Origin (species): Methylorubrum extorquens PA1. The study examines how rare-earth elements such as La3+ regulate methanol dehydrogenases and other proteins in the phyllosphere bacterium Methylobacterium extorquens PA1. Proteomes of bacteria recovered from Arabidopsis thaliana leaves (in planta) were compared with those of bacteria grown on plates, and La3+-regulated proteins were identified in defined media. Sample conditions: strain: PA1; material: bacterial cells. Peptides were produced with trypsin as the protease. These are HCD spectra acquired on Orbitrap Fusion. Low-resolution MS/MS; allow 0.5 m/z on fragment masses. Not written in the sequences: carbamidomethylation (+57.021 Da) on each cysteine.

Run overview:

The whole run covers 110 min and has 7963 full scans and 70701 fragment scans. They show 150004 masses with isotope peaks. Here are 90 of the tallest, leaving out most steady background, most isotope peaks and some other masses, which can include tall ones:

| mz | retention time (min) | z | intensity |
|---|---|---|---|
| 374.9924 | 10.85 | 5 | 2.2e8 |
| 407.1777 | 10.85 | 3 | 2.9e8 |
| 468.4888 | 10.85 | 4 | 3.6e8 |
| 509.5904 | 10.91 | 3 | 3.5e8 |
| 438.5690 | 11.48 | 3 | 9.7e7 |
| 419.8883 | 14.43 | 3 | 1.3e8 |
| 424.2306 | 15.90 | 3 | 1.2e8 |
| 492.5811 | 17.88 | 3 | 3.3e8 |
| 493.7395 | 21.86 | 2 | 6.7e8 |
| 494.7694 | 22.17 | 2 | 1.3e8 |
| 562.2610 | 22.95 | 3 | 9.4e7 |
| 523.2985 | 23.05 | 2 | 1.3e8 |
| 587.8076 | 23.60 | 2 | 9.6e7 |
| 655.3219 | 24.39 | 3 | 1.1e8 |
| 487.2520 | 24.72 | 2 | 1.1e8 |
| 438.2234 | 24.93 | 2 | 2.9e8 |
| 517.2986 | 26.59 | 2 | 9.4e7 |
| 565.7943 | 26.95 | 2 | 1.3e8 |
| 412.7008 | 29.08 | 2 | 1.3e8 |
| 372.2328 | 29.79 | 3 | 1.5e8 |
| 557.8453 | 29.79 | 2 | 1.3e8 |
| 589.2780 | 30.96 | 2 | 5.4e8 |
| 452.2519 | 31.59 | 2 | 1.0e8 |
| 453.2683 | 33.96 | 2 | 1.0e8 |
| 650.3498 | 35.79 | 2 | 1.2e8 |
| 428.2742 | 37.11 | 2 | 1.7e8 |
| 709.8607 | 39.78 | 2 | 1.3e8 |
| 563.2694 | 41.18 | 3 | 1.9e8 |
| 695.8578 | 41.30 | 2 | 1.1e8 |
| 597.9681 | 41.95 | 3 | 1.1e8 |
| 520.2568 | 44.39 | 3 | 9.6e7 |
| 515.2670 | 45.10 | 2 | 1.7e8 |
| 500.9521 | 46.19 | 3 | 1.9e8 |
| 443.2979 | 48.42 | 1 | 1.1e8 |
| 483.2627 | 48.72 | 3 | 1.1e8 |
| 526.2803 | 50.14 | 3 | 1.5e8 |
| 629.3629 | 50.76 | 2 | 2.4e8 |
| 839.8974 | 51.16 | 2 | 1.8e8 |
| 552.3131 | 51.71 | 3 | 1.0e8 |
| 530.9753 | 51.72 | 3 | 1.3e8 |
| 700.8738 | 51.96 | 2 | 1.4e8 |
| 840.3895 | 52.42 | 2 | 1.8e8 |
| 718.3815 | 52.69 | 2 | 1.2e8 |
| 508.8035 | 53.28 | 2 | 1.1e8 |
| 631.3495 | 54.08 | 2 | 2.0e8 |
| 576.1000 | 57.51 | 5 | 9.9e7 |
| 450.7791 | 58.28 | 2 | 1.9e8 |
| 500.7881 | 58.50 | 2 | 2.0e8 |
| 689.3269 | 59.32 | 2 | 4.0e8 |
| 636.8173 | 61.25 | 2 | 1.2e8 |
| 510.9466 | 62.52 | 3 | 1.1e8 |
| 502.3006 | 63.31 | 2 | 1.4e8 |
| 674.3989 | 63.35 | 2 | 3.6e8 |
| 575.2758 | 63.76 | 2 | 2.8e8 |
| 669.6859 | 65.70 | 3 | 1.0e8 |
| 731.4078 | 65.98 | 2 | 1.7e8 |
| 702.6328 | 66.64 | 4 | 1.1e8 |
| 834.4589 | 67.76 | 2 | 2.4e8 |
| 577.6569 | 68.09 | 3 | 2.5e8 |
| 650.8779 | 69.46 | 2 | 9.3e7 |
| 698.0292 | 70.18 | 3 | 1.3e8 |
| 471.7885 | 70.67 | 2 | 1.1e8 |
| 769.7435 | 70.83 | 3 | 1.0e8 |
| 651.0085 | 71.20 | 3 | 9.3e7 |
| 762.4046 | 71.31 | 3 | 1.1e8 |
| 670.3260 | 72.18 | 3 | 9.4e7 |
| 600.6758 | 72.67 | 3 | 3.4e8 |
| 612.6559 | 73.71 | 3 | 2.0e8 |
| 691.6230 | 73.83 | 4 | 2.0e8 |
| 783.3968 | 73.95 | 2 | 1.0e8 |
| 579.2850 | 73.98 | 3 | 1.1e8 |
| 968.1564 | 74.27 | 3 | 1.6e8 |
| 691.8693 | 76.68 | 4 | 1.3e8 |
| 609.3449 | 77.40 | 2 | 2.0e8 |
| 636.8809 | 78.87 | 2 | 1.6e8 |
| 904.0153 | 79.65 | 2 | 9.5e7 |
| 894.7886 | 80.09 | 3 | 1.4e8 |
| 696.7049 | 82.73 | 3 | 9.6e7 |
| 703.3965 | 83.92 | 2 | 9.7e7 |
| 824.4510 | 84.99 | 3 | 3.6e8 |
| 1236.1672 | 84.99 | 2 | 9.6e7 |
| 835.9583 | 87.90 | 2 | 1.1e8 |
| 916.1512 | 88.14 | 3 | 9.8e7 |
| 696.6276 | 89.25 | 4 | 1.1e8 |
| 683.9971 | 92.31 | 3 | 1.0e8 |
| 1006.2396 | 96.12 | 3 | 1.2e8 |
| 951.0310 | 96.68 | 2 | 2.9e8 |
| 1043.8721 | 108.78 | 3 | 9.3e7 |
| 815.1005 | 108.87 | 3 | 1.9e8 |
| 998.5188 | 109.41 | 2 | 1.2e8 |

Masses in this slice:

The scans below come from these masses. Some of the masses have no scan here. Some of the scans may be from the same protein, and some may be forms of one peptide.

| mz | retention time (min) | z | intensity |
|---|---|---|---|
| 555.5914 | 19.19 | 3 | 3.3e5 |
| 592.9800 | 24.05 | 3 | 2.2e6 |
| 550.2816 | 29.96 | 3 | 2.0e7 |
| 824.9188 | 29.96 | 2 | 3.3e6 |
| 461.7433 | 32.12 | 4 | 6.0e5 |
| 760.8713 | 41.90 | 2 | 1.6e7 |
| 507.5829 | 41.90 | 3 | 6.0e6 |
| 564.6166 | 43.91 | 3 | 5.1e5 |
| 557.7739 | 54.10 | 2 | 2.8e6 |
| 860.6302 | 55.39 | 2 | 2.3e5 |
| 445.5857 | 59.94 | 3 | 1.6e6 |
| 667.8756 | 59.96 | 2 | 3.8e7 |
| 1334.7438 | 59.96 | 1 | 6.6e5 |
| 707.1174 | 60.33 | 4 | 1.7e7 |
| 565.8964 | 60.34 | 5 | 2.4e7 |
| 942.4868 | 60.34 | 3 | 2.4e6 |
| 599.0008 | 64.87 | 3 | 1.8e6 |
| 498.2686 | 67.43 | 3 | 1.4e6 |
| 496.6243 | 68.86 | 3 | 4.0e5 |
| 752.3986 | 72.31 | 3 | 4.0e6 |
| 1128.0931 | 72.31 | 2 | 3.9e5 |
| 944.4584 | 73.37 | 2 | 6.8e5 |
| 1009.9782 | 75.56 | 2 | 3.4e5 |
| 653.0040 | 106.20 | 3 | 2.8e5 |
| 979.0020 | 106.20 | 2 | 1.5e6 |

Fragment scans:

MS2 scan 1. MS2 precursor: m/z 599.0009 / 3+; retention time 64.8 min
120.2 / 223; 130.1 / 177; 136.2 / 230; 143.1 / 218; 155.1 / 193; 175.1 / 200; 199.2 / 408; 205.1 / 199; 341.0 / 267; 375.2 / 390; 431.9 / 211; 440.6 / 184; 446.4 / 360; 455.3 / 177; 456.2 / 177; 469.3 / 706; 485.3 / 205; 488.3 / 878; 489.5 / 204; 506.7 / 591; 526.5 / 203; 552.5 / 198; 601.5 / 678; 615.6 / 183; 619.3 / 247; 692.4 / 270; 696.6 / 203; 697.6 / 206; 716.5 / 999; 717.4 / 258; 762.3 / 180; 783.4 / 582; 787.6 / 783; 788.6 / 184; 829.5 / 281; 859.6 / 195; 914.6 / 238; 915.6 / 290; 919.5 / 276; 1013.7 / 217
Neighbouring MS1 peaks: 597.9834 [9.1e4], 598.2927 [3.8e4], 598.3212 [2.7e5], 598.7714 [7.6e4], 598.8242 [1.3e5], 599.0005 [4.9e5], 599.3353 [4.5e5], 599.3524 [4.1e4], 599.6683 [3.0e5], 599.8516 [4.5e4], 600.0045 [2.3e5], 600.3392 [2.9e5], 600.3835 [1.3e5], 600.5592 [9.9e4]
Identified fragments: 120.2 = imm(F); 175.1 = y1; 375.2 = y3; 431.9 = b9-H2O++; 469.3 = b10++; 485.3 = b4; 488.3 = y4; 489.5 = y4 isotope; 506.7 = y10++; 526.5 = y11-H2O++ or y16-H2O+++; 601.5 = y5; 716.5 = y6; 717.4 = y6 isotope; 783.4 = b8; 787.6 = y7; 788.6 = y7 isotope; 915.6 = y9; 919.5 = b10-H2O
Peptide call: TVHFIGAGPGAADLITVR [firm]

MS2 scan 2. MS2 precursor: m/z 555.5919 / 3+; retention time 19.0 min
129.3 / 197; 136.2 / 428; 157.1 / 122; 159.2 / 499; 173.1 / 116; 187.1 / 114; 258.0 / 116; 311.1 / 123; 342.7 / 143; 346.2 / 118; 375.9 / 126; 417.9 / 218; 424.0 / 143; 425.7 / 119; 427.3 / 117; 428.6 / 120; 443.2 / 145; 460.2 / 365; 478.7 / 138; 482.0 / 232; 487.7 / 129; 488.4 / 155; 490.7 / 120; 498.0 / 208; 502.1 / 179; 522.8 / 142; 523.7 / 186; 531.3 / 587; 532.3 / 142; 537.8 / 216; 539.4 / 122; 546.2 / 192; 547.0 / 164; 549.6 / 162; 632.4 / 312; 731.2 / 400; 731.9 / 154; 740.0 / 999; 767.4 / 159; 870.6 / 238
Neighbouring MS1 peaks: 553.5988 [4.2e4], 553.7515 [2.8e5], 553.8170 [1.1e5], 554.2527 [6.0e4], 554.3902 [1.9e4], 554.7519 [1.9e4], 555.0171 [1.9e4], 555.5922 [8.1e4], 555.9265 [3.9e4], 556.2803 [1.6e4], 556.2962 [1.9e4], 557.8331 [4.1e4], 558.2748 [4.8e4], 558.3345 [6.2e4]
Identified fragments: 136.2 = imm(Y); 157.1 = y1-H2O; 159.2 = a2; 187.1 = b2; 342.7 = b6++; 346.2 = y3; 443.2 = y4-NH3; 460.2 = y4; 531.3 = y5; 532.3 = y5 isotope; 632.4 = y6; 740.0 = y13++; 870.6 = b8
Peptide call: SVPREDADYTANGNR [firm]

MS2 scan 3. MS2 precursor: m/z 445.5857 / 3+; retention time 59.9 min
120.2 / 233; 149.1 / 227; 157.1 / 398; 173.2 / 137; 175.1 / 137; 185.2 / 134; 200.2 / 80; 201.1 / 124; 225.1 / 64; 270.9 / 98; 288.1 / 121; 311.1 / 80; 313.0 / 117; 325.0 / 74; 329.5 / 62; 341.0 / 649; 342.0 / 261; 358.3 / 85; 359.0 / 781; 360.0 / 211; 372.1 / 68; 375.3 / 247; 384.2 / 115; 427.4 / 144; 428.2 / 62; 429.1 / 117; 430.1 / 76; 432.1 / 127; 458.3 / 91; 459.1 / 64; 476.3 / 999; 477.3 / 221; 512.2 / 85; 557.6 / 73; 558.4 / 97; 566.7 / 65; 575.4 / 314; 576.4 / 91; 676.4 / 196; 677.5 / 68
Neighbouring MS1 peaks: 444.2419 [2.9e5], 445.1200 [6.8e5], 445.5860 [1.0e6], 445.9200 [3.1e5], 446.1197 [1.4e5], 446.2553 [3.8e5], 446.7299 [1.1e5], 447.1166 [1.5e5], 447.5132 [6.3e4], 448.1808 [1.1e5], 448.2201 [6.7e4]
Identified fragments: 157.1 = a2 or y1-H2O; 175.1 = y1; 185.2 = b2; 288.1 = y2; 375.3 = y3; 384.2 = b4; 458.3 = y4-H2O; 476.3 = y4; 477.3 = y4 isotope; 512.2 = b6 or y10++; 558.4 = y5-NH3; 566.7 = y11-H2O++; 575.4 = y5; 576.4 = y5 isotope; 676.4 = y6; 677.5 = y6 isotope
Peptide call: ALQAAGFTVTSIR [firm]

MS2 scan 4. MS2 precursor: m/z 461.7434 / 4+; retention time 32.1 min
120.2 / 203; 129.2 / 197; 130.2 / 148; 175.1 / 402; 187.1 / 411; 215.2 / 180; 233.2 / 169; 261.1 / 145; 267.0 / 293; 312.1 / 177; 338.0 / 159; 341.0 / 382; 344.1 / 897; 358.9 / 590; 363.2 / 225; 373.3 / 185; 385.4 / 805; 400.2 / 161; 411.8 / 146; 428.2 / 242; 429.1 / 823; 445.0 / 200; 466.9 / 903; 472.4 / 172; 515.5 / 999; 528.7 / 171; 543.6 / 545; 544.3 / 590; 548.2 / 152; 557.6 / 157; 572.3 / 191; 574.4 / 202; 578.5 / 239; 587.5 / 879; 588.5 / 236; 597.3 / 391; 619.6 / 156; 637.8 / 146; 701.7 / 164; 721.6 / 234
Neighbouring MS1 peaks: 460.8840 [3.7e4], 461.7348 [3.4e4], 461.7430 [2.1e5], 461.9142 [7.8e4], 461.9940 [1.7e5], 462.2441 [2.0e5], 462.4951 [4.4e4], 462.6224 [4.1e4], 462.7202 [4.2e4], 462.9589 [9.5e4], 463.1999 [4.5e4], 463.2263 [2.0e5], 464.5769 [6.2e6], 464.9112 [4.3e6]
Identified fragments: 175.1 = y1; 187.1 = a2; 215.2 = b2; 344.1 = b3; 358.9 = y3; 428.2 = y4-H2O; 466.9 = y9++; 515.5 = y10++; 528.7 = b11++; 543.6 = y11++; 548.2 = b12-H2O++; 572.3 = b5; 587.5 = y12++; 701.7 = y14++
Peptide call: TLEVEVSGPGSGRESALR [firm]

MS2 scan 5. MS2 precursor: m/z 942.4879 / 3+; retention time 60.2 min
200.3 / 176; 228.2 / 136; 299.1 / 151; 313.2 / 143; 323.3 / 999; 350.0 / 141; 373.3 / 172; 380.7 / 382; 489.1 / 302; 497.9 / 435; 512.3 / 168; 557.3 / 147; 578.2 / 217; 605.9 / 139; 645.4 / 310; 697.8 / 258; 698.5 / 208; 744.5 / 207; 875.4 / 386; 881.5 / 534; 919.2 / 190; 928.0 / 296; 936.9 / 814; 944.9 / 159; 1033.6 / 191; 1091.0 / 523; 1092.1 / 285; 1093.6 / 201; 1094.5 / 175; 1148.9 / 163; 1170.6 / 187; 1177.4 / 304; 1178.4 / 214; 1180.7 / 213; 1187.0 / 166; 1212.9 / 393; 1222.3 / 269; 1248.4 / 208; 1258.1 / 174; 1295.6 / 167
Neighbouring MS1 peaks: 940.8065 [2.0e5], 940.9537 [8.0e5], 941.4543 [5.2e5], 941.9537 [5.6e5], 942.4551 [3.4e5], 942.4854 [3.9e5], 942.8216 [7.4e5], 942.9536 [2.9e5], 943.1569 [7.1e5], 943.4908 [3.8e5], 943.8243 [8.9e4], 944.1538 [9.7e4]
Identified fragments: 228.2 = b5++; 313.2 = b3; 323.3 = y5++; 380.7 = y6++ or b8++; 497.9 = y8++; 512.3 = b6; 645.4 = y5; 697.8 = y12++; 919.2 = y25+++; 936.9 = precursor-H2O+++; 1033.6 = y18++ or b20++; 1091.0 = b21++; 1295.6 = y11
Peptide call: ALQAAGFTVTSIRDVTSIPHN(deam)GCRPR [good]

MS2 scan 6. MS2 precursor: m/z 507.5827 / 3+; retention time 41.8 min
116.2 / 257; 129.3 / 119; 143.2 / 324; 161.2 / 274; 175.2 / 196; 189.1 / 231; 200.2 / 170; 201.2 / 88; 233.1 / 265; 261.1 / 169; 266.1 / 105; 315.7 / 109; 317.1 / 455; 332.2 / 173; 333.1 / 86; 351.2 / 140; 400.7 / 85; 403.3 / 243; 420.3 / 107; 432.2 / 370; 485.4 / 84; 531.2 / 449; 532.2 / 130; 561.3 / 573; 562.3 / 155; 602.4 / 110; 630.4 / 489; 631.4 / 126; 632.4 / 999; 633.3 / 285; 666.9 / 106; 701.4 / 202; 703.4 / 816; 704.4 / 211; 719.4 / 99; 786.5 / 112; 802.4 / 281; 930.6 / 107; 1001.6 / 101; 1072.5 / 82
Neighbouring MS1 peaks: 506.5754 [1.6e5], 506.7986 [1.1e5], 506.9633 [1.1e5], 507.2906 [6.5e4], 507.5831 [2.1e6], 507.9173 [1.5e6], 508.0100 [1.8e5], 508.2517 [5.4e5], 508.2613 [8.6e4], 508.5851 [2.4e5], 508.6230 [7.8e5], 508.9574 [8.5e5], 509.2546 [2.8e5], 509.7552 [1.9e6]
Identified fragments: 161.2 = a2; 175.2 = y1; 189.1 = b2; 317.1 = y3; 351.2 = b7-H2O++; 400.7 = b8-H2O++; 432.2 = y4; 561.3 = y5; 562.3 = y5 isotope; 632.4 = y6; 633.3 = y6 isotope; 666.9 = y13++; 703.4 = y7; 704.4 = y7 isotope; 719.4 = b7; 802.4 = y8; 930.6 = y9; 1001.6 = y10; 1072.5 = y11
Peptide call: STPYAAQVAAEDAAR [firm]

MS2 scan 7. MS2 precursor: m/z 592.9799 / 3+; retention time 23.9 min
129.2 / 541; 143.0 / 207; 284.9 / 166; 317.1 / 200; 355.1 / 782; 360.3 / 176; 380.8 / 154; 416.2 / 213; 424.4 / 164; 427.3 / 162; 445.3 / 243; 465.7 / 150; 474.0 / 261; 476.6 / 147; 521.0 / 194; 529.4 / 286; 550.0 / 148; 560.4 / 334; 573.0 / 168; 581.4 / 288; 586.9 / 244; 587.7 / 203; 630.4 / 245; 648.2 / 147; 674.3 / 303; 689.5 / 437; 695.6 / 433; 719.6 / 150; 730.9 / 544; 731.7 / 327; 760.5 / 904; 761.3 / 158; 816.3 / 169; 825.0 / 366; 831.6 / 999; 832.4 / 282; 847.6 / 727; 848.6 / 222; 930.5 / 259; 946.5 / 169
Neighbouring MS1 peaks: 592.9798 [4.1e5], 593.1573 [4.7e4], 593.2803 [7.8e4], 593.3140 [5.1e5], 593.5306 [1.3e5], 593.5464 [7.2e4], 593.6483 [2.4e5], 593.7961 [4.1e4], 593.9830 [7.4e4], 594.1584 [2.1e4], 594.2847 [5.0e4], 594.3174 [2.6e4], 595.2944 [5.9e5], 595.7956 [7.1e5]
Identified fragments: 129.2 = y1-H2O; 360.3 = b7++; 380.8 = y7++; 416.2 = y8++; 424.4 = b8++; 427.3 = y4-H2O; 445.3 = y4; 465.7 = y9++ or b9-NH3++; 474.0 = b9++; 521.0 = y10-H2O++; 560.4 = y5; 630.4 = b6-H2O; 648.2 = b6; 689.5 = y6; 719.6 = b7; 730.9 = y14++; 760.5 = y7; 816.3 = b16++ or y16-H2O++; 825.0 = y16++; 831.6 = y8; 847.6 = b8; 848.6 = b8 isotope; 930.5 = y9; 946.5 = b9
Peptide call: KSTPYAAQVAAEDAARK [firm]

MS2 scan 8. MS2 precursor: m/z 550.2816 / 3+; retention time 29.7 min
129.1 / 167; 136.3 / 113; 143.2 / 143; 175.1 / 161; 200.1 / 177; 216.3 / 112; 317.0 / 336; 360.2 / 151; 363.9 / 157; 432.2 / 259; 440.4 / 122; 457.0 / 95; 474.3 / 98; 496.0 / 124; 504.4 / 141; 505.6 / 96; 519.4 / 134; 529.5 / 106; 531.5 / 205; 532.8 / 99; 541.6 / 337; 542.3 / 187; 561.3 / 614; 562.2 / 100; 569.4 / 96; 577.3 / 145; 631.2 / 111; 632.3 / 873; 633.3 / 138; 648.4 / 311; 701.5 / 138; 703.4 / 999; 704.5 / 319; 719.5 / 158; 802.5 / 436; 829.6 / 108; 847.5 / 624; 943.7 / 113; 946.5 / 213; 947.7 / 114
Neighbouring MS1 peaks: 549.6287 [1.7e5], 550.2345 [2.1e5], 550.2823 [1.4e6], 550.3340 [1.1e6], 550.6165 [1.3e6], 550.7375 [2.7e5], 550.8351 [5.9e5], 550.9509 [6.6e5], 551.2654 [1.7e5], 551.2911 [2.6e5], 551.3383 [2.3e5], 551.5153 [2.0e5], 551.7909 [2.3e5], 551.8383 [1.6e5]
Compared with scan 7, this peptide measures about 128.09 Da lighter. The peaks in common include that scan's b6, b7, b7++, b8 and b9. Moved by the same mass: that scan's y5 to 432.2 (y4 here), y6 to 561.3 (y5 here), y7 to 632.3 (y6 here), y8 to 703.4 (y7 here), y9 to 802.5 (y8 here).
Identified fragments: 136.3 = imm(Y); 175.1 = y1; 216.3 = b2; 317.0 = y3 or b3; 360.2 = b7++; 432.2 = y4; 561.3 = y5; 562.2 = y5 isotope; 577.3 = b5; 632.3 = y6; 633.3 = y6 isotope; 648.4 = b6; 701.5 = b7-H2O; 703.4 = y7; 704.5 = y7 isotope; 719.5 = b7; 802.5 = y8; 847.5 = b8; 946.5 = b9; 947.7 = b9 isotope
Peptide call: KSTPYAAQVAAEDAAR [firm]

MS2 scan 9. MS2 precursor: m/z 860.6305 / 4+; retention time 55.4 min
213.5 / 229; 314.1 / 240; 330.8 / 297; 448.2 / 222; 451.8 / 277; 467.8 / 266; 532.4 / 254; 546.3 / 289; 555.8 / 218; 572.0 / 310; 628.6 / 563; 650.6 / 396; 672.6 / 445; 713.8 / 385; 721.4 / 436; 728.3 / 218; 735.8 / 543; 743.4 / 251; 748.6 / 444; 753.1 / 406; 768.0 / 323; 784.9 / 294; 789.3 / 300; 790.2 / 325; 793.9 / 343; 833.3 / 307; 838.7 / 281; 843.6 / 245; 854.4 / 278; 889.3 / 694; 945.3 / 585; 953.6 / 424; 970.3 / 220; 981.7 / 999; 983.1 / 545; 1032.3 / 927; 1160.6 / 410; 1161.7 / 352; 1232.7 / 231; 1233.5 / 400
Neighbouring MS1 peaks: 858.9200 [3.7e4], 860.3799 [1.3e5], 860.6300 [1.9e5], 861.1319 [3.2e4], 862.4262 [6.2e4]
Identified fragments: -
Peptide call: none found

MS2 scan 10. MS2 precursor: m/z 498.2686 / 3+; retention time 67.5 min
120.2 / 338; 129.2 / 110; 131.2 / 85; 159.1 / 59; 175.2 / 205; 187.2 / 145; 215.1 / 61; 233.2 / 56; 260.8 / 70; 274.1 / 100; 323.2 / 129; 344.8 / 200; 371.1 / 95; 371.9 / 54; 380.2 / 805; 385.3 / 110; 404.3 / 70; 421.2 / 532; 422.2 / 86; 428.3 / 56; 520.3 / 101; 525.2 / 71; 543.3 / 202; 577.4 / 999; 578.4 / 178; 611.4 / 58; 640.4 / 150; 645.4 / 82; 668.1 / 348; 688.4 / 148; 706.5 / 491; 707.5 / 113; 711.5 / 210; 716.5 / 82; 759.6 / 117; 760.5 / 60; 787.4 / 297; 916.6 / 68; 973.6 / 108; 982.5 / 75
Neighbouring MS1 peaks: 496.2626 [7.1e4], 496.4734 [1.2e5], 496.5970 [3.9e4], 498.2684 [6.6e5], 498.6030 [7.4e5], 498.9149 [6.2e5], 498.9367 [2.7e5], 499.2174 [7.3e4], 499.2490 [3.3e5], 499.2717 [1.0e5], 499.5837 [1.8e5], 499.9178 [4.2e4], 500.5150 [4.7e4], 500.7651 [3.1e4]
Identified fragments: 120.2 = imm(F); 131.2 = a2; 159.1 = b2; 175.2 = y1; 260.8 = y4++; 274.1 = y2; 344.8 = y6-H2O++; 385.3 = b7-H2O++; 404.3 = y3-NH3; 421.2 = y3; 422.2 = y3 isotope; 428.3 = b4; 520.3 = y4; 543.3 = b5; 577.4 = y5; 578.4 = y5 isotope; 611.4 = y10++; 640.4 = b6; 668.1 = y11++; 688.4 = y6-H2O; 706.5 = y6; 707.5 = y6 isotope; 711.5 = y12++; 787.4 = b7; 916.6 = b8; 973.6 = b9
Peptide call: ASLRDPFEGVFVR [firm]

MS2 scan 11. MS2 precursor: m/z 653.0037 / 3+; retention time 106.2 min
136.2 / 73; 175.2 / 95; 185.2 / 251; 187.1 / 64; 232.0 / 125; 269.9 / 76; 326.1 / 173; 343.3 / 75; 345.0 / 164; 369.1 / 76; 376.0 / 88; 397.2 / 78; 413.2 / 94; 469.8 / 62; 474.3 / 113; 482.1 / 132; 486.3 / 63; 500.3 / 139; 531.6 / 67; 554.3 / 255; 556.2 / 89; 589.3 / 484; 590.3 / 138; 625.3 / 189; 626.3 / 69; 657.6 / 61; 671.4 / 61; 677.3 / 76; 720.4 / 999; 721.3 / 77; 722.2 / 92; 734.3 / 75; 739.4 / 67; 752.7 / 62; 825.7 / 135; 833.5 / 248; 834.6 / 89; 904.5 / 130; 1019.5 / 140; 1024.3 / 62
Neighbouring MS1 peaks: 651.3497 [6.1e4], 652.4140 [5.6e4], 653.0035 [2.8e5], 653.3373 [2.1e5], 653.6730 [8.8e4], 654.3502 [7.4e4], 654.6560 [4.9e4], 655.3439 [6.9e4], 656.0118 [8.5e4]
Identified fragments: 175.2 = y1; 185.2 = a2; 232.0 = y2; 345.0 = y3; 469.8 = b9++; 474.3 = y4; 500.3 = b5; 589.3 = y5; 590.3 = y5 isotope; 720.4 = y6; 721.3 = y6 isotope; 833.5 = y7; 834.6 = y7 isotope; 904.5 = y8; 1019.5 = y9
Peptide call: IVDTAPLDLDAIMDEIGR [firm]

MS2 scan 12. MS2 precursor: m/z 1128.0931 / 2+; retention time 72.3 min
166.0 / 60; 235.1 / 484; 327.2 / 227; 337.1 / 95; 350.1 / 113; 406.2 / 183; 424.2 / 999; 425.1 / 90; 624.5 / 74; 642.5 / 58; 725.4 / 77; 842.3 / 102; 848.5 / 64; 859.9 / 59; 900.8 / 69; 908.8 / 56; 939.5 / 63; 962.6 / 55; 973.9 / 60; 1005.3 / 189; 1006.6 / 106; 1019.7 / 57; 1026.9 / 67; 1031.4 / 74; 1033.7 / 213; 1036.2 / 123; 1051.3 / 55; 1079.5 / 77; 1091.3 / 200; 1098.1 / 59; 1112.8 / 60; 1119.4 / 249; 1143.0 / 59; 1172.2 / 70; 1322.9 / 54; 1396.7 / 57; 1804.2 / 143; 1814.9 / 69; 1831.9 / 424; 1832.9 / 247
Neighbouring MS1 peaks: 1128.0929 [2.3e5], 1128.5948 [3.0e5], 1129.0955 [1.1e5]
Identified fragments: 327.2 = y3; 406.2 = y4-H2O; 424.2 = y4; 425.1 = y4 isotope; 624.5 = y6; 642.5 = b7-NH3; 725.4 = y7; 842.3 = b9-NH3; 939.5 = y9; 1019.7 = a11; 1033.7 = b20++; 1036.2 = y20++; 1119.4 = precursor-H2O++; 1396.7 = y13; 1804.2 = a18; 1814.9 = b18-NH3; 1831.9 = b18; 1832.9 = b18 isotope
Peptide call: ALQAAGFTVTSIRDVTSIPHNG [good]

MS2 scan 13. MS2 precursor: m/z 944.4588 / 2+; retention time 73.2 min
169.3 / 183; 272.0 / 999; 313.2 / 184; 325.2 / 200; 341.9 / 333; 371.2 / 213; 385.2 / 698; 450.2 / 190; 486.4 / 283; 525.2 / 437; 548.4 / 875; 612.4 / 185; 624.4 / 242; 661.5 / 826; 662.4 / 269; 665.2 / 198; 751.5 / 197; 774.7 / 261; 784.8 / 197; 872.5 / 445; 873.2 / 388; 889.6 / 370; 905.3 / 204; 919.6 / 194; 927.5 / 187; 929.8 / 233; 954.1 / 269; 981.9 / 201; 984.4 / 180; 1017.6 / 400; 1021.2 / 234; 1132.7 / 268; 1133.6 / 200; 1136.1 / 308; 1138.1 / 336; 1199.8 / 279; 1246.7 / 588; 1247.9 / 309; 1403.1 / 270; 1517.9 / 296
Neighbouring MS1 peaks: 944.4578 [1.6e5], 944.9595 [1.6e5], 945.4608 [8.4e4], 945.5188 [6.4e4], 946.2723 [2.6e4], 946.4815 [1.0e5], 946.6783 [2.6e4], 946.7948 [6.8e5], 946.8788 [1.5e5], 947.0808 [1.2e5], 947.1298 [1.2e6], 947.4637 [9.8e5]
Identified fragments: 371.2 = b4; 385.2 = y3; 486.4 = b5; 525.2 = b6-H2O; 548.4 = y4; 624.4 = b7-H2O; 661.5 = y5; 662.4 = y5 isotope; 774.7 = y6; 872.5 = y16++; 889.6 = y7; 1017.6 = y9; 1132.7 = y10; 1133.6 = y10 isotope; 1246.7 = y11; 1247.9 = y11 isotope; 1517.9 = y14
Peptide call: SGPEDGVNDGADIIYLPR [firm]

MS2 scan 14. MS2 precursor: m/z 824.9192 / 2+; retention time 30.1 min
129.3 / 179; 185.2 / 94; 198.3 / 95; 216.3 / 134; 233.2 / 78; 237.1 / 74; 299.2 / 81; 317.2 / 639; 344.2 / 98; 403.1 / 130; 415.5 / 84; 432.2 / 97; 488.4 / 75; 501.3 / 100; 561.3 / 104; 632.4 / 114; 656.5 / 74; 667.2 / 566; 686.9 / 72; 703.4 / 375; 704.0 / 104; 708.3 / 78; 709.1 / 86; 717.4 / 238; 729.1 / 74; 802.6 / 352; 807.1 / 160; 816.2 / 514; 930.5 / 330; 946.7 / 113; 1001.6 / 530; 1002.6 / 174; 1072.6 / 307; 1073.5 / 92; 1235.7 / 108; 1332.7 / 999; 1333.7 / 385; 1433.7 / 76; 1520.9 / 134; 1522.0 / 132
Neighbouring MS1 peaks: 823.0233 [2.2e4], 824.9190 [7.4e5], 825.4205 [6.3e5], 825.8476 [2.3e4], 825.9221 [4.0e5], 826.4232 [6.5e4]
The same neutral mass as scan 8, in a different charge state and at about the same time. Recurring here: scan 8's b2, b9, y4, y5, y6, y7 and y8.
Identified fragments: 198.3 = b2-H2O; 216.3 = b2; 299.2 = b3-H2O or y3-H2O; 317.2 = b3 or y3; 432.2 = y4; 501.3 = y10++; 561.3 = y5; 632.4 = y6; 667.2 = y13++ or b13++; 703.4 = y7; 708.3 = y14-H2O++; 717.4 = y14++; 729.1 = b15-H2O++; 802.6 = y8; 816.2 = precursor-H2O++; 930.5 = y9; 946.7 = b9; 1001.6 = y10; 1002.6 = y10 isotope; 1072.6 = y11; 1073.5 = y11 isotope; 1235.7 = y12; 1332.7 = y13; 1333.7 = y13 isotope; 1433.7 = y14; 1520.9 = y15; 1522.0 = y15 isotope
Peptide call: KSTPYAAQVAAEDAAR [firm]

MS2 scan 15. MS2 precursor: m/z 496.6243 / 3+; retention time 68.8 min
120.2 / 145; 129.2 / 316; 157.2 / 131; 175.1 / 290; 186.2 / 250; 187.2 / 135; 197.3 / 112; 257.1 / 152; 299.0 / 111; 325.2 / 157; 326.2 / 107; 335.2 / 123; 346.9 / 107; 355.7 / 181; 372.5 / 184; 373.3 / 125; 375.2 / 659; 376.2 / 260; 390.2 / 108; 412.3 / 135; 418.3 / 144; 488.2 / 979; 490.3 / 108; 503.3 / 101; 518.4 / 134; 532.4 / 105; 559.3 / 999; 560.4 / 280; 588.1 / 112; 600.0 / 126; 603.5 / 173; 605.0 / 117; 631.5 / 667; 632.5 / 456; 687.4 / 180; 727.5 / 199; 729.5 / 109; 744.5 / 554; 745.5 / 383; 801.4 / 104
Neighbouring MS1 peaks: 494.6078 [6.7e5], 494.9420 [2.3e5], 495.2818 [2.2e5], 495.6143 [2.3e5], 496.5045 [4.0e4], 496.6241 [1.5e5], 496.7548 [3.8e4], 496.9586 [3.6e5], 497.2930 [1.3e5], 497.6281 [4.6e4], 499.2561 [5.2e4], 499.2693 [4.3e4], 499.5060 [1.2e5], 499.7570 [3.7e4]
Identified fragments: 120.2 = imm(F); 175.1 = y1; 186.2 = b3++; 375.2 = y3; 488.2 = y4; 518.4 = b4; 559.3 = y5; 560.4 = y5 isotope; 631.5 = b5; 687.4 = y6; 744.5 = b6 or y7; 801.4 = b7
Peptide call: KLEFLLGQALAER [firm]

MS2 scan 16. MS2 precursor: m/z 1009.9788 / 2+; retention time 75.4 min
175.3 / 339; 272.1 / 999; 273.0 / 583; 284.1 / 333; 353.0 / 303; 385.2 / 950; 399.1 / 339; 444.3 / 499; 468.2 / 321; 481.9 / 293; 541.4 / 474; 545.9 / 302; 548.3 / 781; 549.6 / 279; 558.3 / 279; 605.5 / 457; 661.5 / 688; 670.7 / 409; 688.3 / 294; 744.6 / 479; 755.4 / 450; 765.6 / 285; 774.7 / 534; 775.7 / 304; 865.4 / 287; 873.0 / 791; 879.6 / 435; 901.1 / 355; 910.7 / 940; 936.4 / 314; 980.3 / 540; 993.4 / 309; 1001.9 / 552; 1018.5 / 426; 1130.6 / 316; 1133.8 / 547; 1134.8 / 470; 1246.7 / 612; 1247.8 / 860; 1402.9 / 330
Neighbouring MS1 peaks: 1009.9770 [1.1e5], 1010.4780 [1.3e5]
Relative to scan 13, the neutral mass is about 131.04 Da heavier. The peaks in common include scan 13's y3, y4, y5, y6 and y11.
Identified fragments: 175.3 = y1; 272.1 = y2; 385.2 = y3; 548.3 = y4; 558.3 = y10-H2O++ or y10-NH3++; 661.5 = y5; 755.4 = b8-H2O; 774.7 = y6; 775.7 = y6 isotope; 901.1 = y17++; 1130.6 = b12; 1246.7 = y11; 1402.9 = y13
Peptide call: MSGPEDGVNDGADIIYLPR [firm]

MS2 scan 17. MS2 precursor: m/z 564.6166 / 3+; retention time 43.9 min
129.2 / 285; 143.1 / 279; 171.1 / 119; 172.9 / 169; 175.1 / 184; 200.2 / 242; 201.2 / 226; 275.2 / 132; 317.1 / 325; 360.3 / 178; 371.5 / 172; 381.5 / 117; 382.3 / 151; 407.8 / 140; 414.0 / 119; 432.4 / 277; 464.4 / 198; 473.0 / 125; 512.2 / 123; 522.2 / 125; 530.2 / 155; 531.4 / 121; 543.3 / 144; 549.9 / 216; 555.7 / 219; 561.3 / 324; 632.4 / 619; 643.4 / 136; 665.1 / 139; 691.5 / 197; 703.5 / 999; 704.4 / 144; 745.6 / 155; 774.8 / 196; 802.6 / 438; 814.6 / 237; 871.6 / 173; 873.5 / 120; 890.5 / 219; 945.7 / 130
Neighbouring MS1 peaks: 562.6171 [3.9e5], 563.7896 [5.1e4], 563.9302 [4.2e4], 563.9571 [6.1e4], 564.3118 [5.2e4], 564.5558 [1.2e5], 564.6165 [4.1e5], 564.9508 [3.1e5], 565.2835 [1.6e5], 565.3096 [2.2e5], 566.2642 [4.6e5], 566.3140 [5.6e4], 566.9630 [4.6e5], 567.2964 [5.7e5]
Identified fragments: 317.1 = y3 or y6++; 360.3 = b3; 432.4 = y4; 561.3 = y5; 632.4 = y6; 691.5 = b6; 703.5 = y7; 704.4 = y7 isotope; 802.6 = y8; 890.5 = b8
Peptide call: (carb)-KSTPYAAQVAAEDAAR [tentative]; else K(carb)STPYAAQVAAEDAAR [speculative]

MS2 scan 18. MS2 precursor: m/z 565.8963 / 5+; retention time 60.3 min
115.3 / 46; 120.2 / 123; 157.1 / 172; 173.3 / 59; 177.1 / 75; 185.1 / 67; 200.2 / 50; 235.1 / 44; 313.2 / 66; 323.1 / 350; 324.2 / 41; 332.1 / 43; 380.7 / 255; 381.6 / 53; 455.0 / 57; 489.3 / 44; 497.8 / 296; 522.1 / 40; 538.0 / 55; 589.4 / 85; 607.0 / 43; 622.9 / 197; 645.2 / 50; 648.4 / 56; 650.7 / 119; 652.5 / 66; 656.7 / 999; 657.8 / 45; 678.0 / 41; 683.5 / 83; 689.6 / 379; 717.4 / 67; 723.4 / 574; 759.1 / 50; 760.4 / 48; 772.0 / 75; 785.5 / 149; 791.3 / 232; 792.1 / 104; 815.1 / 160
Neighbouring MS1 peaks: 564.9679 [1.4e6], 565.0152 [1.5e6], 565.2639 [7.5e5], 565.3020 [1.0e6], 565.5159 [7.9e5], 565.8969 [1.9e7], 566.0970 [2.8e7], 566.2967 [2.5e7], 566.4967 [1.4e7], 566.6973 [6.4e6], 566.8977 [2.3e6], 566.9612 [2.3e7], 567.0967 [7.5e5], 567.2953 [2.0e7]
The same neutral mass as scan 5, in a different charge state and at about the same time. The peaks in common include scan 5's b3, y5, y5++ and y8++.
Identified fragments: 120.2 = imm(F); 157.1 = a2 or y1-H2O; 185.1 = b2; 313.2 = b3; 323.1 = y5++; 380.7 = y6++ or b8++; 455.0 = b5; 497.8 = y8++; 622.9 = y16+++; 645.2 = y5; 648.4 = y11++; 656.7 = y17+++; 683.5 = y18-H2O+++ or b20-H2O+++; 689.6 = y18+++ or b20+++; 723.4 = y19+++; 791.3 = y21+++; 815.1 = y22+++
Peptide call: ALQAAGFTVTSIRDVTSIPHN(deam)GCRPR [good]

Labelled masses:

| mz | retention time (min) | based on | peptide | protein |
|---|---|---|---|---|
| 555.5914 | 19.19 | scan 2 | SVPREDADYTANGNR | Pyridoxal-5'-phosphate-dependent protein beta subunit (B7L2J1) |
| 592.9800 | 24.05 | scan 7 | KSTPYAAQVAAEDAARK | rpsK |
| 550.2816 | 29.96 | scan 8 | KSTPYAAQVAAEDAAR | rpsK |
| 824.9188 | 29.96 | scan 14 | KSTPYAAQVAAEDAAR | rpsK |
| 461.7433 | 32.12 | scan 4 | TLEVEVSGPGSGRESALR | rpsK |
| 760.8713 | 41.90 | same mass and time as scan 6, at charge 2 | STPYAAQVAAEDAAR | rpsK |
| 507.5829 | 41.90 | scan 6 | STPYAAQVAAEDAAR | rpsK |
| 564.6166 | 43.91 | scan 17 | (carb)-KSTPYAAQVAAEDAAR (only a guess) | rpsK, if the peptide is right |
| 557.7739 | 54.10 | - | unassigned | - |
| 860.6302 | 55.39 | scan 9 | unassigned | - |
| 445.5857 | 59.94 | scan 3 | ALQAAGFTVTSIR | rpsK |
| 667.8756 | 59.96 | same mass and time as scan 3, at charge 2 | ALQAAGFTVTSIR | rpsK |
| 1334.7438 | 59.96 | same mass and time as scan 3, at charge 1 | ALQAAGFTVTSIR | rpsK |
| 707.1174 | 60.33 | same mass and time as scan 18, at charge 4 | ALQAAGFTVTSIRDVTSIPHN(deam)GCRPR | rpsK |
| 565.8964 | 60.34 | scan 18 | ALQAAGFTVTSIRDVTSIPHN(deam)GCRPR | rpsK |
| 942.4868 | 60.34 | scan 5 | ALQAAGFTVTSIRDVTSIPHN(deam)GCRPR | rpsK |
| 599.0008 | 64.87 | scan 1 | TVHFIGAGPGAADLITVR | cobM |
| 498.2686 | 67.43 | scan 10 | ASLRDPFEGVFVR | DUF58 domain-containing protein (A0A2N9AKY3) |
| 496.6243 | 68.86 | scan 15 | KLEFLLGQALAER | Pyridoxal-5'-phosphate-dependent protein beta subunit (B7L2J1) |
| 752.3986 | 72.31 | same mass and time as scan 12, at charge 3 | ALQAAGFTVTSIRDVTSIPHNG | rpsK |
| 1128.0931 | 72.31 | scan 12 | ALQAAGFTVTSIRDVTSIPHNG | rpsK |
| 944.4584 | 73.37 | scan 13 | SGPEDGVNDGADIIYLPR | DUF58 domain-containing protein (A0A2N9AKY3) |
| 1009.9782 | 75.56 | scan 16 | MSGPEDGVNDGADIIYLPR | DUF58 domain-containing protein (A0A2N9AKY3) |
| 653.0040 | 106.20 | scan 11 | IVDTAPLDLDAIMDEIGR | cobM |
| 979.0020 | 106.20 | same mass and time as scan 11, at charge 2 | IVDTAPLDLDAIMDEIGR | cobM |

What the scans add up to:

- Scans 1 and 11: 2 peptides of Precorrin-4 C(11)-methyltransferase (cobM, A0AAX3WJX2, Methylorubrum extorquens). These scans cover residues 2-19 and 51-68 of its 266 residues.
- Scans 2 and 15: 2 peptides of Pyridoxal-5'-phosphate-dependent protein beta subunit (Mchl_2636, B7L2J1, Methylorubrum extorquens). These scans cover residues 56-68 and 104-118 of its 335 residues.
- Scans 3, 4, 5, 6, 7, 8, 12, 14 and 18: 7 peptides of Small ribosomal subunit protein uS11 (rpsK, A9W4R7, Methylorubrum extorquens). These scans cover residues 57-73 and 81-124 of its 129 residues. Scan 17 may belong here too.
- Scans 10, 13 and 16: 3 peptides of DUF58 domain-containing protein (TK0001_1310, A0A2N9AKY3, Methylorubrum extorquens). These scans cover residues 1-19 and 60-72 of its 291 residues.